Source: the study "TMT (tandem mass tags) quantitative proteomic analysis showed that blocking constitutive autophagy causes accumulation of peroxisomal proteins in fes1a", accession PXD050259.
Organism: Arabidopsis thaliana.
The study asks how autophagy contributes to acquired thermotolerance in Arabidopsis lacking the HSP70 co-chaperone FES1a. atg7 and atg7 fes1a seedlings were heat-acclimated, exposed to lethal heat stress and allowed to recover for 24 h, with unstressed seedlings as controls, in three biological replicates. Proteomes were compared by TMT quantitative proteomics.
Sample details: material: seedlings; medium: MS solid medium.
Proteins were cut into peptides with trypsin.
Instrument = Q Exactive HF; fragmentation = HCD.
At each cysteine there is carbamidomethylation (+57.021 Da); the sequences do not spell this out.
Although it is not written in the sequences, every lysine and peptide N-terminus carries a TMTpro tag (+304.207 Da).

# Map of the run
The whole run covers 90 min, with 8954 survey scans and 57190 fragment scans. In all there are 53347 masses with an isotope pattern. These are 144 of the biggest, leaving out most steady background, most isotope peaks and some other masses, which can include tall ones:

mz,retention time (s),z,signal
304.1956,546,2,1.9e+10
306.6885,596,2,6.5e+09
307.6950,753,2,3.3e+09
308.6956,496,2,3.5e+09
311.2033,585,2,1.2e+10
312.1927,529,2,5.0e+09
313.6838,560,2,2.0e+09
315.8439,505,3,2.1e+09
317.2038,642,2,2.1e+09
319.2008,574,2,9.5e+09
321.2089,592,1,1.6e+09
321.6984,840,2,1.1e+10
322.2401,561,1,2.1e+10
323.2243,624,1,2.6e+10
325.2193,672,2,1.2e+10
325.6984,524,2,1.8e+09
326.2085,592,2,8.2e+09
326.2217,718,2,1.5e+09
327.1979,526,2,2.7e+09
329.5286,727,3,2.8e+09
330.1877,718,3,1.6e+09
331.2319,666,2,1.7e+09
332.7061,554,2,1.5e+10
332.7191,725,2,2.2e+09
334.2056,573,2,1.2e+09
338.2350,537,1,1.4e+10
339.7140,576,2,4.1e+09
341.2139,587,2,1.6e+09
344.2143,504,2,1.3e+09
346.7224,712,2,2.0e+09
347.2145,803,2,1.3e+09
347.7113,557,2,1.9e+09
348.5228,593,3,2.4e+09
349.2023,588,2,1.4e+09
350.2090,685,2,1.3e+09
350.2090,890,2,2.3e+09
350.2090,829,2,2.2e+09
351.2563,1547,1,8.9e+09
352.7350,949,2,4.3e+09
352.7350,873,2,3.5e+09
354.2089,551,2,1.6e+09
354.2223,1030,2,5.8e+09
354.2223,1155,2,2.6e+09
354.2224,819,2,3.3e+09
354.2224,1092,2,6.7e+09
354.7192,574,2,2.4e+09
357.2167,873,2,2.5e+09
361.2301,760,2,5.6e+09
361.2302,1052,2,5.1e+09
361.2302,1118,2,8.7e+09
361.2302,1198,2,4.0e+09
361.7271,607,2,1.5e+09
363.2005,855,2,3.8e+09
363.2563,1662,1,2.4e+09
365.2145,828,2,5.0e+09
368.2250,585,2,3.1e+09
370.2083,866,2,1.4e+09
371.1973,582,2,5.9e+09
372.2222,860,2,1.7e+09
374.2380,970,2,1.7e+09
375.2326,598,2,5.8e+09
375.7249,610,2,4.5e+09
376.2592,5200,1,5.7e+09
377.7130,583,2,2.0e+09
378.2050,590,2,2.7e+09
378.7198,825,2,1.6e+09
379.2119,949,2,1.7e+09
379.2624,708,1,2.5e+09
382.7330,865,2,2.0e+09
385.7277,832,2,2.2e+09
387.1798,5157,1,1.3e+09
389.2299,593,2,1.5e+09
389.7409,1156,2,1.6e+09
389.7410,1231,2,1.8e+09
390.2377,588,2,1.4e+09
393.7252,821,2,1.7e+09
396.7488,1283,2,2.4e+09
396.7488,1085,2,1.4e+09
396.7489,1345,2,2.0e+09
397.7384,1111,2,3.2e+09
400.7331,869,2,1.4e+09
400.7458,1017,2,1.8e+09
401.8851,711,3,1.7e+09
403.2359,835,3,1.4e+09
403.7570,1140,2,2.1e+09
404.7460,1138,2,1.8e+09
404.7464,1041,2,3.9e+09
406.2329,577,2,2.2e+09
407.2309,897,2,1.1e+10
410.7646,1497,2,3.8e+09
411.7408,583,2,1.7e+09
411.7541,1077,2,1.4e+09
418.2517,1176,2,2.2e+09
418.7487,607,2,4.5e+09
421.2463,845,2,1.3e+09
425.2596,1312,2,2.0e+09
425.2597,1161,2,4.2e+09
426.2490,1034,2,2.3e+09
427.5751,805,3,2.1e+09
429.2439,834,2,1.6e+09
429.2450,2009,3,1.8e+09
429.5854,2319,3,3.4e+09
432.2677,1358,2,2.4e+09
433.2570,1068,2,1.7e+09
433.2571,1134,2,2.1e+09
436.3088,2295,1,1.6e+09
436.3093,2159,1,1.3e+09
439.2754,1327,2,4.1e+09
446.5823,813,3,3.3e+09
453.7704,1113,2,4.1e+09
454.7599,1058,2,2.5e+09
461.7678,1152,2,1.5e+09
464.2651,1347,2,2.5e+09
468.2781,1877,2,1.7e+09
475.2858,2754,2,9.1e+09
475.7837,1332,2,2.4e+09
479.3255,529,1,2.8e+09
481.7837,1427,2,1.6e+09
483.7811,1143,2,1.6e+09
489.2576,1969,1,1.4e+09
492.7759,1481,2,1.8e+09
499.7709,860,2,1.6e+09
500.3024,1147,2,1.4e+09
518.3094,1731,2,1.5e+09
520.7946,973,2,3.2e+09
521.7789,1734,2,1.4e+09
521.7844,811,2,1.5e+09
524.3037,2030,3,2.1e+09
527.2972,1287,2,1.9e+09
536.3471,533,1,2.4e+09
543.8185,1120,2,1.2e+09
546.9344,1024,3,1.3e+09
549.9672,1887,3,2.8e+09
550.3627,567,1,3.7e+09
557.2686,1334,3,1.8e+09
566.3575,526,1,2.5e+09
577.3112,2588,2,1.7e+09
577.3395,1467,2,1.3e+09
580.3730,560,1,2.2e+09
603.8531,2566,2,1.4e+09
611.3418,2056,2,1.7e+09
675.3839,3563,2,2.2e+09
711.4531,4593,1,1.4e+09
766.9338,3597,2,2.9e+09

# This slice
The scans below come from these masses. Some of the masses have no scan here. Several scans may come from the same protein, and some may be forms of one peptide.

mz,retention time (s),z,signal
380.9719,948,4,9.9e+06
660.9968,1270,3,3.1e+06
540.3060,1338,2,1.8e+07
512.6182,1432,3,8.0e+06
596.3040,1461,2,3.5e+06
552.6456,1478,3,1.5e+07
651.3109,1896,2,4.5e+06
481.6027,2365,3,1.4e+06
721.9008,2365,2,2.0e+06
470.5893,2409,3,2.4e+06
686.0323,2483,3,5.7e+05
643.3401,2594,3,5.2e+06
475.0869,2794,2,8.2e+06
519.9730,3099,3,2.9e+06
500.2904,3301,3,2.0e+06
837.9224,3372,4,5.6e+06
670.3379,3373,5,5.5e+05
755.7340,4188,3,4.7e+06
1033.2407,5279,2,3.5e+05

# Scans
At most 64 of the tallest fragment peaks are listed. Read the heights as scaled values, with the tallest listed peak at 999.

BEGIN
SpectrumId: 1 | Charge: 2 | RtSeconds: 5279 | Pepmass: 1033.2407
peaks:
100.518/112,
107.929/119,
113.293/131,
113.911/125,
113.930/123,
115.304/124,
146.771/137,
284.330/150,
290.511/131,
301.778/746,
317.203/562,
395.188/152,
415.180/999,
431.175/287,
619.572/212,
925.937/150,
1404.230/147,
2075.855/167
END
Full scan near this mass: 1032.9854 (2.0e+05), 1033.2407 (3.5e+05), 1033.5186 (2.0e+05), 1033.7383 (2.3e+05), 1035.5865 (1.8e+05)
Explained peaks: -
Candidates, best first: not identified

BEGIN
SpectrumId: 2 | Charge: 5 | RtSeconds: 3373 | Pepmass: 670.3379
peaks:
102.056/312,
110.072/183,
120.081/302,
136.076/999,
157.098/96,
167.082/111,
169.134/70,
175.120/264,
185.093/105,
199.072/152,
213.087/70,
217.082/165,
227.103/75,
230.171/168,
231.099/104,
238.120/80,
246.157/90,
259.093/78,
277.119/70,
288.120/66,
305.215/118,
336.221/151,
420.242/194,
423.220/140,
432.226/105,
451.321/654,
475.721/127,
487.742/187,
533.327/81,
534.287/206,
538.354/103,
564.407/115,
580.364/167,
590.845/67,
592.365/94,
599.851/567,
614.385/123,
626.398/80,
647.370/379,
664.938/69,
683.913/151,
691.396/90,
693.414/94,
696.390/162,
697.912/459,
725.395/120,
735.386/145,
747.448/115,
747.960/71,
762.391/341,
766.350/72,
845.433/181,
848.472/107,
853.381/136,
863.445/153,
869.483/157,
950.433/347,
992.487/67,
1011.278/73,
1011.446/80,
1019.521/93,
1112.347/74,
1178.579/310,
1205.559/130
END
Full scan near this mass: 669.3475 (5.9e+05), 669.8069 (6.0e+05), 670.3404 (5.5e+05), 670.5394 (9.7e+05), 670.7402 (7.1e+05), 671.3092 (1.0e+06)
Explained peaks: 102.056 is E immonium, 120.081 is F immonium, 136.076 is Y immonium, 175.120 is y1, 246.157 is y2, 305.215 is intact tag, 475.721 is y8^2, 590.845 is b6-H2O^2, 599.851 is b6^2, 697.912 is b8^2, 747.448 is b9^2, 766.350 is y6, 853.381 is y7, 869.483 is b11^2, 950.433 is y8, 1205.559 is y11
Candidates, best first:
- KETSSGPVVEDFEEPSAPSNYNEAR (prob. 0.90)

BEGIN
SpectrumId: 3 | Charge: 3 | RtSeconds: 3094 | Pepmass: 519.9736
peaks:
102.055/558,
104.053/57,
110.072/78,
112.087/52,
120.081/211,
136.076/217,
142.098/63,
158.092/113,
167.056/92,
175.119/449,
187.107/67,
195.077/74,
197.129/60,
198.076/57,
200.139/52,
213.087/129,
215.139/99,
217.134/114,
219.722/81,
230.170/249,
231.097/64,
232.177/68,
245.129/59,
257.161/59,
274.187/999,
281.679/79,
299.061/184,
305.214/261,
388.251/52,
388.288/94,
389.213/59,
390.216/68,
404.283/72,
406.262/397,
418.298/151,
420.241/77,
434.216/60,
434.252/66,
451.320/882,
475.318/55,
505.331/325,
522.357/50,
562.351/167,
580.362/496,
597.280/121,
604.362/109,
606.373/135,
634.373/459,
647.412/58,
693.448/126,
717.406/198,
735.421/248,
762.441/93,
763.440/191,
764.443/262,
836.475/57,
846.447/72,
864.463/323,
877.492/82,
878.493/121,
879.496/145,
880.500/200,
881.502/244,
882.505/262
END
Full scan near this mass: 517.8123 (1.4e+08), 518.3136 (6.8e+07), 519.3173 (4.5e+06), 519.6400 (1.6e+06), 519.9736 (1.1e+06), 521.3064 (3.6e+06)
Explained peaks: 102.055 is E immonium, 281.679 is y2-H2O^2, 305.214 is intact tag, 406.262 is b1, 451.320 is y1, 505.331 is b2, 562.351 is y2-H2O, 580.362 is y2, 606.373 is a3, 634.373 is b3, 693.448 is y3, 717.406 is b4-H2O, 735.421 is b4, 846.447 is b5-H2O, 864.463 is b5
Candidates, best first:
- TVETELEK as its M+1 isotope (prob. 0.99)

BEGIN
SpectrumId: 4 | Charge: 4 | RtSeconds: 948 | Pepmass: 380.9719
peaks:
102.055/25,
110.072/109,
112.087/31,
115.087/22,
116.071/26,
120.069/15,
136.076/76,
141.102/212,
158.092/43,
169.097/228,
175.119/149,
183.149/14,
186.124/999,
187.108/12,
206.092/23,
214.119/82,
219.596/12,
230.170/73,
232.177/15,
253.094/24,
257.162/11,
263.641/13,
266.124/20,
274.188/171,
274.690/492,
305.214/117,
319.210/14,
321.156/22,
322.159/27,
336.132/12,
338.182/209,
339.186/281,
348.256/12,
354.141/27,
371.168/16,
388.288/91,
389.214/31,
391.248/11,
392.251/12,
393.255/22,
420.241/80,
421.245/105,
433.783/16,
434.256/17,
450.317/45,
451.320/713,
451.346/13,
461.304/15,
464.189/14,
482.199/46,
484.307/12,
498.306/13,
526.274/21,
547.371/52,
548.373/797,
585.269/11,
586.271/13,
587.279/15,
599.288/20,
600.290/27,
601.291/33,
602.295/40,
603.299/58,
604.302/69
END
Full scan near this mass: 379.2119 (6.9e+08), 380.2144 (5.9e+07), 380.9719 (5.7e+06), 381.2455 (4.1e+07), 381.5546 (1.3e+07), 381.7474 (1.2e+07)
Explained peaks: 102.055 is E immonium, 110.072 is H immonium, 112.087 is R-NH3 immonium, 158.092 is y1-NH3, 175.119 is y1, 257.162 is y2-NH3, 263.641 is y4^2, 274.188 is y2, 305.214 is intact tag, 389.214 is y3, 433.783 is b2^2, 434.256 is b1, 498.306 is b3^2, 526.274 is y4
Candidates, best first:
- EKEHDVR (prob. 0.90)

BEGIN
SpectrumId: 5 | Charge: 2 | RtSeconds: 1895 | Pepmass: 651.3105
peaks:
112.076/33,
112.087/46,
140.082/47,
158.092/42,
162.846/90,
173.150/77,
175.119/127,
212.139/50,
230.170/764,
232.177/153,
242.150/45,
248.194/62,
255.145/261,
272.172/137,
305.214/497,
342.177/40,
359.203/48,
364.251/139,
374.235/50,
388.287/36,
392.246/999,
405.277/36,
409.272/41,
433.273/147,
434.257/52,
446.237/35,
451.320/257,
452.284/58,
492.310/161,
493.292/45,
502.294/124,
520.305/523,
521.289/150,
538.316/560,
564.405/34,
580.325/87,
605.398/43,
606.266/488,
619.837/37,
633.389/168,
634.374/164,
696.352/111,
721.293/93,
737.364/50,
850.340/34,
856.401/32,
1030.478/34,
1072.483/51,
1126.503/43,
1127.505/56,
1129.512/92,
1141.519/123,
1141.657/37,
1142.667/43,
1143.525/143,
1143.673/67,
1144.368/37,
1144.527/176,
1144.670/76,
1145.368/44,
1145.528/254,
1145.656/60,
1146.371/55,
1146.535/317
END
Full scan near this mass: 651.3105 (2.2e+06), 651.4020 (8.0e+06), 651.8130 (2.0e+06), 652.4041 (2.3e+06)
Explained peaks: 112.087 is R-NH3 immonium, 158.092 is y1-NH3, 175.119 is y1, 255.145 is y2-NH3, 272.172 is y2, 305.214 is intact tag, 342.177 is y3-NH3, 359.203 is y3, 446.237 is y4, 452.284 is b1, 606.266 is y5, 696.352 is b3, 721.293 is y6, 850.340 is y7, 1127.505 is b7
Candidates, best first:
- FEDCSSPR (prob. 0.99)

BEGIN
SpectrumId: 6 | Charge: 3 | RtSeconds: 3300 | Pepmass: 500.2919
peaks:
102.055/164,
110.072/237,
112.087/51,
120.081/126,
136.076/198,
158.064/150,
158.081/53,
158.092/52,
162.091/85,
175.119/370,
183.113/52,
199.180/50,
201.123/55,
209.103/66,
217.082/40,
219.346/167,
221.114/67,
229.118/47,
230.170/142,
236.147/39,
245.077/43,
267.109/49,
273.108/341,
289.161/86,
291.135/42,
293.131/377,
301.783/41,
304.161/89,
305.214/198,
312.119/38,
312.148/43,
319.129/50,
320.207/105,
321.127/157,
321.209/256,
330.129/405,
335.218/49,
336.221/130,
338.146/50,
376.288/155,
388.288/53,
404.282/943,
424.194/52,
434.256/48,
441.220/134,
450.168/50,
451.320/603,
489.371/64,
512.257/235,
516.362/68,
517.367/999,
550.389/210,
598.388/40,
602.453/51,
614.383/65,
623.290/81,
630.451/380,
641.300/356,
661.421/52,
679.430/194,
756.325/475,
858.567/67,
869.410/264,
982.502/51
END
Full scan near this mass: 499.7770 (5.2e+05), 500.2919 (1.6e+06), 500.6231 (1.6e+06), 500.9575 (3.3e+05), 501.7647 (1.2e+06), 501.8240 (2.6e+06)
Explained peaks: 102.055 is E immonium, 110.072 is H immonium, 112.087 is R-NH3 immonium, 158.092 is y1-NH3, 175.119 is y1, 201.123 is int LD-CO, 209.103 is int AH, 217.082 is int DE-CO, 221.114 is y3^2, 229.118 is int LD, 245.077 is int DE, 267.109 is int HE, 304.161 is y2, 305.214 is intact tag, 312.148 is y5-H2O^2, 338.146 is int EAH, 376.288 is a1, 404.282 is b1, 424.194 is y3-NH3, 441.220 is y3, 489.371 is a2, 512.257 is y4, 517.367 is b2, 602.453 is a3, 623.290 is y5-H2O, 630.451 is b3, 641.300 is y5, 756.325 is y6, 858.567 is b5, 869.410 is y7, 982.502 is y8
Candidates, best first:
- VIILDEAHER (prob. 0.95)

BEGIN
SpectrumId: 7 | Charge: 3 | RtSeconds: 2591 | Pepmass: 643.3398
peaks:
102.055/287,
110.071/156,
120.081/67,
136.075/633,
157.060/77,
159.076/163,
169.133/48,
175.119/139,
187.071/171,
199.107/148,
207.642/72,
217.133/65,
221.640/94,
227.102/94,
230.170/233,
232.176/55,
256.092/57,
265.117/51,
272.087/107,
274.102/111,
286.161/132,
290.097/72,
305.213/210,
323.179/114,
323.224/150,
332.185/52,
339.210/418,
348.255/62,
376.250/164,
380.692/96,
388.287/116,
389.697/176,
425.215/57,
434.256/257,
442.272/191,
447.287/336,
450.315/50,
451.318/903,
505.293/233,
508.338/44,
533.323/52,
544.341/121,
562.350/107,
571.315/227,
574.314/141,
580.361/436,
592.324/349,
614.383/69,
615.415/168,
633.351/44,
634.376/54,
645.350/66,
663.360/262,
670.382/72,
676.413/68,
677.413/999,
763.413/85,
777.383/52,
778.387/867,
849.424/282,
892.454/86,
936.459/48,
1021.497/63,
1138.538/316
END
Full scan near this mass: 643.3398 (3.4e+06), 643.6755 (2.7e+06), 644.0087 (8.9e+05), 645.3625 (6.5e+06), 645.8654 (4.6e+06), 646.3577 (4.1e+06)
Explained peaks: 102.055 is E immonium, 159.076 is int AS, 187.071 is int AD, 199.107 is int PE-CO, 227.102 is int PE, 256.092 is int SAD-H2O, 272.087 is int SSD-H2O, 274.102 is int SAD, 290.097 is int SSD, 305.213 is intact tag, 339.210 is y3^2, 434.256 is b1, 451.318 is y1, 505.293 is b2, 562.350 is y2-H2O, 574.314 is b3-H2O, 580.361 is y2, 592.324 is b3, 645.350 is b4-H2O, 663.360 is b4, 677.413 is y3, 778.387 is b5, 849.424 is b6, 936.459 is b7
Candidates, best first:
- EASADASSDLPEK (prob. 0.99)

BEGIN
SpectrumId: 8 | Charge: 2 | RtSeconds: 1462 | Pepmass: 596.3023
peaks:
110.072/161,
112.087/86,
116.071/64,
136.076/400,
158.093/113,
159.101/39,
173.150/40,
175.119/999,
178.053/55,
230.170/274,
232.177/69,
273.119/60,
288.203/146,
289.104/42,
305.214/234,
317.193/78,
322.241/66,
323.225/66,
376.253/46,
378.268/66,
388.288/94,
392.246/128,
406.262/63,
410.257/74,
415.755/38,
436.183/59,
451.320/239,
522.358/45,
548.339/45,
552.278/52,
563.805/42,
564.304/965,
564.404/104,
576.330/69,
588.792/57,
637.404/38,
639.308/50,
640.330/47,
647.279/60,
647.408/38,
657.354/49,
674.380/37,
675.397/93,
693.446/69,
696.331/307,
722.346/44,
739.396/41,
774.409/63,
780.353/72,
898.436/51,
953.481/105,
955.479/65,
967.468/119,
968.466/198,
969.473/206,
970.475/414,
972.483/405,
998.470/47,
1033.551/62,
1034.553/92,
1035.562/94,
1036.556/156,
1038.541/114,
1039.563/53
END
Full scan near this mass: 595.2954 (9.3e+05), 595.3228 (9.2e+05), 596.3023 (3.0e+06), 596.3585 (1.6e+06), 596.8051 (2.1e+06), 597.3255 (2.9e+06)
Explained peaks: 112.087 is R-NH3 immonium, 136.076 is Y immonium, 158.093 is y1-NH3, 175.119 is y1, 273.119 is y2-NH3, 305.214 is intact tag, 378.268 is a1, 406.262 is b1, 436.183 is y3-NH3, 552.278 is y4, 564.304 is precursor-CH4SO^2, 576.330 is b3-CH4SO, 639.308 is y5, 640.330 is b3, 675.397 is b4-CH4SO, 722.346 is y6-CH4SO, 739.396 is b4
Candidates, best first:
- TM(+15.99)SVYDR (prob. 0.99)

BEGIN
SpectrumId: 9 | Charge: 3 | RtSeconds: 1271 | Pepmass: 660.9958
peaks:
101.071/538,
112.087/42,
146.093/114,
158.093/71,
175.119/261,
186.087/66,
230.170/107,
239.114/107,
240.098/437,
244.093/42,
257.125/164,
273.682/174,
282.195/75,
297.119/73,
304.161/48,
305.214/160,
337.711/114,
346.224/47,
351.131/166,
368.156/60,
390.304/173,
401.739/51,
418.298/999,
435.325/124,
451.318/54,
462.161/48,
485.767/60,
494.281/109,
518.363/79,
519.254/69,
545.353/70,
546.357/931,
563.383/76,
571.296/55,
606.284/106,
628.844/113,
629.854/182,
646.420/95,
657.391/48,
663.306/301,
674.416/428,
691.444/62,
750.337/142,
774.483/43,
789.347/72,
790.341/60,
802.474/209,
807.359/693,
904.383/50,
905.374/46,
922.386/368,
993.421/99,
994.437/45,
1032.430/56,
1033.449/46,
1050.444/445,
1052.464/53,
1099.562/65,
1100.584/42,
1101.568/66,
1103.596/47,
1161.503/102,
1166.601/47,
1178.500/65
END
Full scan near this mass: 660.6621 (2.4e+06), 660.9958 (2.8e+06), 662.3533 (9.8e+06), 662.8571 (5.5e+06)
Explained peaks: 101.071 is Q immonium, 112.087 is R-NH3 immonium, 158.093 is y1-NH3, 175.119 is y1, 186.087 is int QG, 244.093 is int NE, 257.125 is int QQ, 304.161 is y2, 305.214 is intact tag, 390.304 is a1, 418.298 is b1, 518.363 is a2, 519.254 is y4, 546.357 is b2, 606.284 is y5, 646.420 is a3, 657.391 is b3-NH3, 663.306 is y6, 674.416 is b3, 750.337 is y7, 774.483 is a4, 789.347 is y8-H2O, 802.474 is b4, 807.359 is y8, 904.383 is y9-H2O, 922.386 is y9, 993.421 is y10, 1032.430 is y11-H2O, 1050.444 is y11, 1178.500 is y12
Candidates, best first:
- LQQQQGADGSGSTNER as its M+1 isotope (prob. 0.99)

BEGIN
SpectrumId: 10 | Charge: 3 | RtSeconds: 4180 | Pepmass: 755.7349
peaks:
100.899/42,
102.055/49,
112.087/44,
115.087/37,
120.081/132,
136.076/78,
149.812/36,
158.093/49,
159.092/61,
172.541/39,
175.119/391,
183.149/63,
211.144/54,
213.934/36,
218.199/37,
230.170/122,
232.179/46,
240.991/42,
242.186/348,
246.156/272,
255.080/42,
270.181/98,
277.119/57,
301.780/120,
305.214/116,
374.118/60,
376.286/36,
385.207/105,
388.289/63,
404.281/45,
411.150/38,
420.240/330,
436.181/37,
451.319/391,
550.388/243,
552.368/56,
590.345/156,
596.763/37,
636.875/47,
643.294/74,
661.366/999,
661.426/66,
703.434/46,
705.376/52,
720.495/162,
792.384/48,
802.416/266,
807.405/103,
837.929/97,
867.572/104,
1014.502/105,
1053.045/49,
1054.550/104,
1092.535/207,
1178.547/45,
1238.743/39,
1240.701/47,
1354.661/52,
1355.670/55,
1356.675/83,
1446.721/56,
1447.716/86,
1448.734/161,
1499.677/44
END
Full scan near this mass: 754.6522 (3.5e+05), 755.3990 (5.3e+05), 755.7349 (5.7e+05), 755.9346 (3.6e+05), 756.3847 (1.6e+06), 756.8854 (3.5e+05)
Explained peaks: 102.055 is E immonium, 112.087 is R-NH3 immonium, 120.081 is F immonium, 158.093 is y1-NH3, 175.119 is y1, 305.214 is intact tag, 376.286 is a1, 404.281 is b1, 590.345 is b3, 636.875 is b9^2, 661.366 is y5, 703.434 is b4, 802.416 is b12^2, 837.929 is y14^2, 1178.547 is y10, 1447.716 is y12
Candidates, best first:
- VADINLRGESEDPIFER as its M+1 isotope (prob. 0.99)

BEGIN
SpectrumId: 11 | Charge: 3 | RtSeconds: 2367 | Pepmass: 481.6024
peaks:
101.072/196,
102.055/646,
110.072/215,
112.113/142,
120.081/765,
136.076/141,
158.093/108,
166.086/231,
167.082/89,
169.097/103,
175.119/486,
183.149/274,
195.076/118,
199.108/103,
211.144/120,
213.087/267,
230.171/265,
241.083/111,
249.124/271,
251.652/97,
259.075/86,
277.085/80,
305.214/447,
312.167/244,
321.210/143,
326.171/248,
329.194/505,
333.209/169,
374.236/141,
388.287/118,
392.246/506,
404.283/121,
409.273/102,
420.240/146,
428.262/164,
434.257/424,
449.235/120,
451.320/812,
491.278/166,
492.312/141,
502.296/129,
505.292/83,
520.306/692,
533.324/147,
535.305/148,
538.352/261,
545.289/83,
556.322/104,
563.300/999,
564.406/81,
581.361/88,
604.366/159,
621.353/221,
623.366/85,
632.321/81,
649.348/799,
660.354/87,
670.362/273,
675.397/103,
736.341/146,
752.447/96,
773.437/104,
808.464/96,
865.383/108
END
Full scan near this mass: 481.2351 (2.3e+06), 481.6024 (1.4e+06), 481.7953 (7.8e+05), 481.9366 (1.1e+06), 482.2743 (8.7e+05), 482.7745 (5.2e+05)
Explained peaks: 101.072 is Q immonium, 102.055 is E immonium, 158.093 is y1-NH3, 175.119 is y1, 305.214 is intact tag, 312.167 is y3-NH3, 329.194 is y3, 428.262 is y4, 434.257 is b1, 535.305 is a2, 545.289 is b2-H2O, 556.322 is y5, 563.300 is b2, 660.354 is b3, 670.362 is y6, 773.437 is b4
Candidates, best first:
- EEPLNQVPGR (prob. 0.99)

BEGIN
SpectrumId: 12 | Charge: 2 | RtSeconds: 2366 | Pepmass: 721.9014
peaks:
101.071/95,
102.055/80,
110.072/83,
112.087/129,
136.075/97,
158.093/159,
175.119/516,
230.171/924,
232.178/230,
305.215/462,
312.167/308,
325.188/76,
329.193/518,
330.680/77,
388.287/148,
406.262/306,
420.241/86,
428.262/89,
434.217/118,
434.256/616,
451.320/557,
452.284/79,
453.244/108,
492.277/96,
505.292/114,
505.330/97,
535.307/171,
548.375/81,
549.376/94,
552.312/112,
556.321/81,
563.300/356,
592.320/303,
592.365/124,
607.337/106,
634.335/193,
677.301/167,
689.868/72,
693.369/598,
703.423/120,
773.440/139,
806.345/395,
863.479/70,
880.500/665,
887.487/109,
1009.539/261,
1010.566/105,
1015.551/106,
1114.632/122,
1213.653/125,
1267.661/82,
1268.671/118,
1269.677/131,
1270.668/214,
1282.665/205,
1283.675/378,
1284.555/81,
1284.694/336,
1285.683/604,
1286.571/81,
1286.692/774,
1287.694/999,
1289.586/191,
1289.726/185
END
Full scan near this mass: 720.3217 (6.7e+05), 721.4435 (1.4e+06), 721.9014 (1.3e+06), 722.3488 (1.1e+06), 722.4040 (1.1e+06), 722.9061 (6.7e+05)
Same neutral mass as scan 11, at another charge and at about the same time. Recurring here: scan 11's b1, b2, b4, y1, y3, y4 and y5.
Explained peaks: 101.071 is Q immonium, 102.055 is E immonium, 112.087 is R-NH3 immonium, 158.093 is y1-NH3, 175.119 is y1, 305.215 is intact tag, 312.167 is y3-NH3, 325.188 is int PLN, 329.193 is y3, 406.262 is a1, 428.262 is y4, 434.256 is b1, 453.244 is int PLNQ, 535.307 is a2, 552.312 is int PLNQV, 556.321 is y5, 563.300 is b2, 773.440 is b4, 863.479 is y8-NH3, 880.500 is y8, 887.487 is b5, 1009.539 is y9, 1015.551 is b6, 1268.671 is b9, 1269.677 is b9 M+1
Candidates, best first:
- EEPLNQVPGR (prob. 0.99)

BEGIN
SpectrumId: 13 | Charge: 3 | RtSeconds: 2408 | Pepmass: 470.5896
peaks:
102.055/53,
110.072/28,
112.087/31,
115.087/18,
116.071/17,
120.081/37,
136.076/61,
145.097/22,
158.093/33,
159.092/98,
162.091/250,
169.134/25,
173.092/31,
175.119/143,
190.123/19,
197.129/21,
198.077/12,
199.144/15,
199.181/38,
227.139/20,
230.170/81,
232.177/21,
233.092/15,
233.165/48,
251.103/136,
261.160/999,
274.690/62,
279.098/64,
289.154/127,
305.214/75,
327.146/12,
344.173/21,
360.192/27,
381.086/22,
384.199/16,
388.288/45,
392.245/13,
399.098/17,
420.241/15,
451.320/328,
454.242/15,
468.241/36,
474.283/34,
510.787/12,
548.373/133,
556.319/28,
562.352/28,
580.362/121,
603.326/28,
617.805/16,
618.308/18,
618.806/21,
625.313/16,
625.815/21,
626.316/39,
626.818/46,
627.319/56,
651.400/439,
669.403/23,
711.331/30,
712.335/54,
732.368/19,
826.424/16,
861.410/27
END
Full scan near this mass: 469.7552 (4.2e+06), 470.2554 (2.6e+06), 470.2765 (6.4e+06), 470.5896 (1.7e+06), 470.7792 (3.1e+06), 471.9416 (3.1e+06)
Explained peaks: 102.055 is E immonium, 112.087 is R-NH3 immonium, 158.093 is y1-NH3, 159.092 is W immonium, 175.119 is y1, 305.214 is intact tag, 344.173 is y2-NH3, 392.245 is b1, 468.241 is b5^2, 474.283 is y3, 603.326 is y4, 732.368 is y5, 861.410 is y6
Candidates, best first:
- SREEELWR as its M+1 isotope (prob. 0.90)

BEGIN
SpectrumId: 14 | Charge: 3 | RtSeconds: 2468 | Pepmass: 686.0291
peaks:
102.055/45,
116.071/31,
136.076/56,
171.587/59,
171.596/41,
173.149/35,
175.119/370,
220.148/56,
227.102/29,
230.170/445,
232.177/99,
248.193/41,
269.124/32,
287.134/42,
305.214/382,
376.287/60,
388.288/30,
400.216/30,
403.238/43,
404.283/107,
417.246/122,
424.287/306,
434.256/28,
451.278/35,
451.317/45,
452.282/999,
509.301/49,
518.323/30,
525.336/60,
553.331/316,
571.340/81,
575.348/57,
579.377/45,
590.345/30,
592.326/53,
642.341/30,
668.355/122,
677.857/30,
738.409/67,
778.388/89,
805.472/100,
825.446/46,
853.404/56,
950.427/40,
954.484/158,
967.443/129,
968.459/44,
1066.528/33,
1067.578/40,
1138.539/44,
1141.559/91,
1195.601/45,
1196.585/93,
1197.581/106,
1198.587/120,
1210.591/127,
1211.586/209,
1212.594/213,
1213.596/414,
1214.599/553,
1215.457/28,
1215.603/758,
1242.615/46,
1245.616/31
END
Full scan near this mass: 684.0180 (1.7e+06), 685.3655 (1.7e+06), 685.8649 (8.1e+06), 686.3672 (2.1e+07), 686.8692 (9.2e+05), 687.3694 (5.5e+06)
Explained peaks: 102.055 is E immonium, 305.214 is intact tag, 403.238 is y4^2, 434.256 is b1, 579.377 is y2, 592.326 is b3, 778.388 is b5, 805.472 is y4
Candidates, best first:
- EASADASSDLPEKQ (prob. 0.45)
- another sequence or form (prob. 0.55)

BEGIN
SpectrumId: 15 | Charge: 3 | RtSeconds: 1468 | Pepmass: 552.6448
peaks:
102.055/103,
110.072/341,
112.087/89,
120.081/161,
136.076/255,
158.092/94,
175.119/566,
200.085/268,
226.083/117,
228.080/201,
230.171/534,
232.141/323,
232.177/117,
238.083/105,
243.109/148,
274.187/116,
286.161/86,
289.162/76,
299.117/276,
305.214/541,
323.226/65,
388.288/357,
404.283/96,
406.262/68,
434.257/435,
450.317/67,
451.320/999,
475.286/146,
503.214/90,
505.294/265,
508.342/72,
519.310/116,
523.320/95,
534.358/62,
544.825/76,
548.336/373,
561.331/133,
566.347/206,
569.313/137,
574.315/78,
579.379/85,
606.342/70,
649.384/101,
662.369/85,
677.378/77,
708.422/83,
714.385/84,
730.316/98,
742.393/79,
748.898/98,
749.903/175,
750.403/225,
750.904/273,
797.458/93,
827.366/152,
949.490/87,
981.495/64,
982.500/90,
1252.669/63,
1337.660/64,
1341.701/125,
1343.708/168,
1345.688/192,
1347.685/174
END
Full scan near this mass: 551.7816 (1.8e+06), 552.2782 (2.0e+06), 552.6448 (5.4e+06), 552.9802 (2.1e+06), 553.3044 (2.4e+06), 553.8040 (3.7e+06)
Explained peaks: 102.055 is E immonium, 112.087 is R-NH3 immonium, 158.092 is y1-NH3, 175.119 is y1, 305.214 is intact tag, 404.283 is b1, 519.310 is b2, 569.313 is y7^2, 606.342 is b3, 649.384 is a4, 677.378 is b4
Candidates, best first:
- VDSAEENKR (prob. 0.90)

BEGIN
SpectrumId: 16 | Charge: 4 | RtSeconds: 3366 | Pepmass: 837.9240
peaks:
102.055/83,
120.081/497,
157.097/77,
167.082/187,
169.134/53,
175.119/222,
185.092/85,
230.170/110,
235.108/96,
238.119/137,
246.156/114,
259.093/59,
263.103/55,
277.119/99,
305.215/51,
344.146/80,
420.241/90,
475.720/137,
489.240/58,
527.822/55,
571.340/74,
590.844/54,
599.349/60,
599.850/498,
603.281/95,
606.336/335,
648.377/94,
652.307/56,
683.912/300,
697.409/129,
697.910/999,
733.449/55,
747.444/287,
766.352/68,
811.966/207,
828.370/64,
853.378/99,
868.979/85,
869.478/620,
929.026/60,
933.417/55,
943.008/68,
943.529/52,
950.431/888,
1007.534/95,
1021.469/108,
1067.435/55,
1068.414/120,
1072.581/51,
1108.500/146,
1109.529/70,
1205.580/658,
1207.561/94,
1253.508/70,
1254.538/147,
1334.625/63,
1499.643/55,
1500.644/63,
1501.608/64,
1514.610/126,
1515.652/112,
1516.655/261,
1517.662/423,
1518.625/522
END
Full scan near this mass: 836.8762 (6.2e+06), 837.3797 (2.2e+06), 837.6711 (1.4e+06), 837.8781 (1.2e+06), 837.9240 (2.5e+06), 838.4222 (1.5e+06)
Explained peaks: 102.055 is E immonium, 120.081 is F immonium, 157.097 is int PS-CO, 167.082 is int PS-H2O, 175.119 is y1, 185.092 is int PS, 235.108 is int DF-CO, 246.156 is y2, 259.093 is int EE, 263.103 is int DF, 277.119 is int FE, 305.215 is intact tag, 344.146 is int VED, 475.720 is y8^2, 489.240 is y4, 527.822 is b4^2, 571.340 is b5^2, 590.844 is b6-H2O^2, 599.850 is b6^2, 603.281 is y11^2, 648.377 is b7^2, 652.307 is y5, 697.910 is b8^2, 747.444 is b9^2, 766.352 is y6, 811.966 is b10^2, 853.378 is y7, 869.478 is b11^2, 943.008 is b12^2, 950.431 is y8, 1007.534 is b13^2, 1021.469 is y9, 1108.500 is y10
Candidates, best first:
- KETSSGPVVEDFEEPSAPSNYNEAR as its M+1 isotope (prob. 0.99)

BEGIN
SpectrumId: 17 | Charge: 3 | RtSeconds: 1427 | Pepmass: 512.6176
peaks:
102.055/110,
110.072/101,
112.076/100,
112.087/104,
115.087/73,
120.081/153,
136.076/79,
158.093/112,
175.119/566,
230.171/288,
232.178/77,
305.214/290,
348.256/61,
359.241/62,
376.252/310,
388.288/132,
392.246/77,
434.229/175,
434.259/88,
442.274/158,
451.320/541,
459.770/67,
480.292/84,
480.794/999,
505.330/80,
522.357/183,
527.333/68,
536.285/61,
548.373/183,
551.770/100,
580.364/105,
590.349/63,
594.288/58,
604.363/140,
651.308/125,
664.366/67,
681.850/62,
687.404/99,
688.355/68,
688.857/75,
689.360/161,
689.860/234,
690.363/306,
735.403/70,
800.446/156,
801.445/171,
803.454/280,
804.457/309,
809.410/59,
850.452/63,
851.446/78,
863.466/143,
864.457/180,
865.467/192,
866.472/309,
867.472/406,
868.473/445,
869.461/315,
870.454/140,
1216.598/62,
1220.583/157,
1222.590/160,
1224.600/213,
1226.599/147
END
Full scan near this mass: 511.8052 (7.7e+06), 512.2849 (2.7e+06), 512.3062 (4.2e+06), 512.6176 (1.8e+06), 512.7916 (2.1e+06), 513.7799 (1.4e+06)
Explained peaks: -
Candidates, best first: unidentified

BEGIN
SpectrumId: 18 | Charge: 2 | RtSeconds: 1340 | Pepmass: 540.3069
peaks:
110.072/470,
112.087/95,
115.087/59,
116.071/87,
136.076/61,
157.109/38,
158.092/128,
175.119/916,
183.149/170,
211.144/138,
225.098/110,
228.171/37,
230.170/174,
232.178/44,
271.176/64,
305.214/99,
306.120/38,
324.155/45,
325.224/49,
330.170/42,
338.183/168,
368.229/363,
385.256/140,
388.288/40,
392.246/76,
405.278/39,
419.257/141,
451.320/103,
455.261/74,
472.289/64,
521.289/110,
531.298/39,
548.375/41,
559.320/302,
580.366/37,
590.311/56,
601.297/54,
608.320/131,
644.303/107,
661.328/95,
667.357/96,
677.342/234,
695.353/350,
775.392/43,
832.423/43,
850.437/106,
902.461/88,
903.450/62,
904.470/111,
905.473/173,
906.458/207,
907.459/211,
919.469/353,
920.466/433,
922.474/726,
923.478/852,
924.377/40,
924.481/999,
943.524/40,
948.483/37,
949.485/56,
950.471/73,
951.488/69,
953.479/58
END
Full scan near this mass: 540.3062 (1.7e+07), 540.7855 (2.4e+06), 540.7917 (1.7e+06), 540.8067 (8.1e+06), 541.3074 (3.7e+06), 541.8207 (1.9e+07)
Explained peaks: 112.087 is R-NH3 immonium, 157.109 is y1-H2O, 158.092 is y1-NH3, 175.119 is y1, 271.176 is y2-NH3, 305.214 is intact tag, 368.229 is y3-NH3, 385.256 is y3, 392.246 is b1, 455.261 is y4-NH3, 472.289 is y4, 521.289 is b2, 531.298 is precursor-H2O^2, 559.320 is y5, 590.311 is b3-H2O, 608.320 is b3, 667.357 is a4, 677.342 is b4-H2O, 695.353 is b4
Candidates, best first:
- SESSPIR (prob. 0.85)
- another sequence or form (prob. 0.15)

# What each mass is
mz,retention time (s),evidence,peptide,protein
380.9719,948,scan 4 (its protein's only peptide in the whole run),EKEHDVR,UPL3 (rests on one peptide)
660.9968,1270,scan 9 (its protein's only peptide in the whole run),LQQQQGADGSGSTNER as its M+1 isotope,UPL3 (rests on one peptide)
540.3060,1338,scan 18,SESSPIR,FTSZ2-1
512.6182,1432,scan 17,unlabelled,-
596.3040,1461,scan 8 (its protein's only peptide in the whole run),TM(+15.99)SVYDR,SEOB (rests on one peptide)
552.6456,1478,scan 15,VDSAEENKR,MOS11
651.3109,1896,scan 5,FEDCSSPR,At3g62310
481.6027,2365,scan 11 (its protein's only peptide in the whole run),EEPLNQVPGR,PPC6-1 (rests on one peptide)
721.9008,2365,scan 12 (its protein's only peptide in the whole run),EEPLNQVPGR,PPC6-1 (rests on one peptide)
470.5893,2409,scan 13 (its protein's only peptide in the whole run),SREEELWR as its M+1 isotope,SEOB (rests on one peptide)
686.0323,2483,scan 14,EASADASSDLPEKQ (only a guess),"MOS11, if the peptide is right"
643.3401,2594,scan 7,EASADASSDLPEK,MOS11
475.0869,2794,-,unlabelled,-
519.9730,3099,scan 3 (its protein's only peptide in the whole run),TVETELEK as its M+1 isotope,HIR2 (rests on one peptide)
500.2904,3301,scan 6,VIILDEAHER,At3g62310 (or a close relative)
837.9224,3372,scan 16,KETSSGPVVEDFEEPSAPSNYNEAR as its M+1 isotope,FTSZ2-1
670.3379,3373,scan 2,KETSSGPVVEDFEEPSAPSNYNEAR,FTSZ2-1
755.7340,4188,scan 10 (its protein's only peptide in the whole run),VADINLRGESEDPIFER as its M+1 isotope,Leucine-rich repeat-containing N-terminal plant-type domain-containing protein (A0A654F948) (rests on one peptide)
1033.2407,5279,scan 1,unlabelled,-

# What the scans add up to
- Scans 2, 16 and 18: 2 peptides of Cell division protein FtsZ homolog 2-1, chloroplastic (FTSZ2-1, O82533). These scans cover residues 53-59 and 96-120 of its 478 residues.
- Scans 4 and 9: 2 peptides of E3 ubiquitin-protein ligase UPL3 (UPL3, Q6WWW4). These scans cover residues 103-109 and 1446-1461 of its 1888 residues.
- Scans 5 and 6: 2 peptides of Probable pre-mRNA-splicing factor ATP-dependent RNA helicase DEAH2 (At3g62310, Q9LZQ9). These scans cover residues 150-157 and 183-192 of its 726 residues. 1 of the peptides could also come from a close relative.
- Scans 7 and 15: 2 peptides of Protein MODIFIER OF SNC1 11 (MOS11, Q9LZ08). These scans cover residues 170-178 and 188-200 of its 214 residues. Scan 14 may belong here too.
- Scans 8 and 13: 2 peptides of Protein SIEVE ELEMENT OCCLUSION B (SEOB, Q9SS87). These scans cover residues 491-498 and 654-660 of its 740 residues.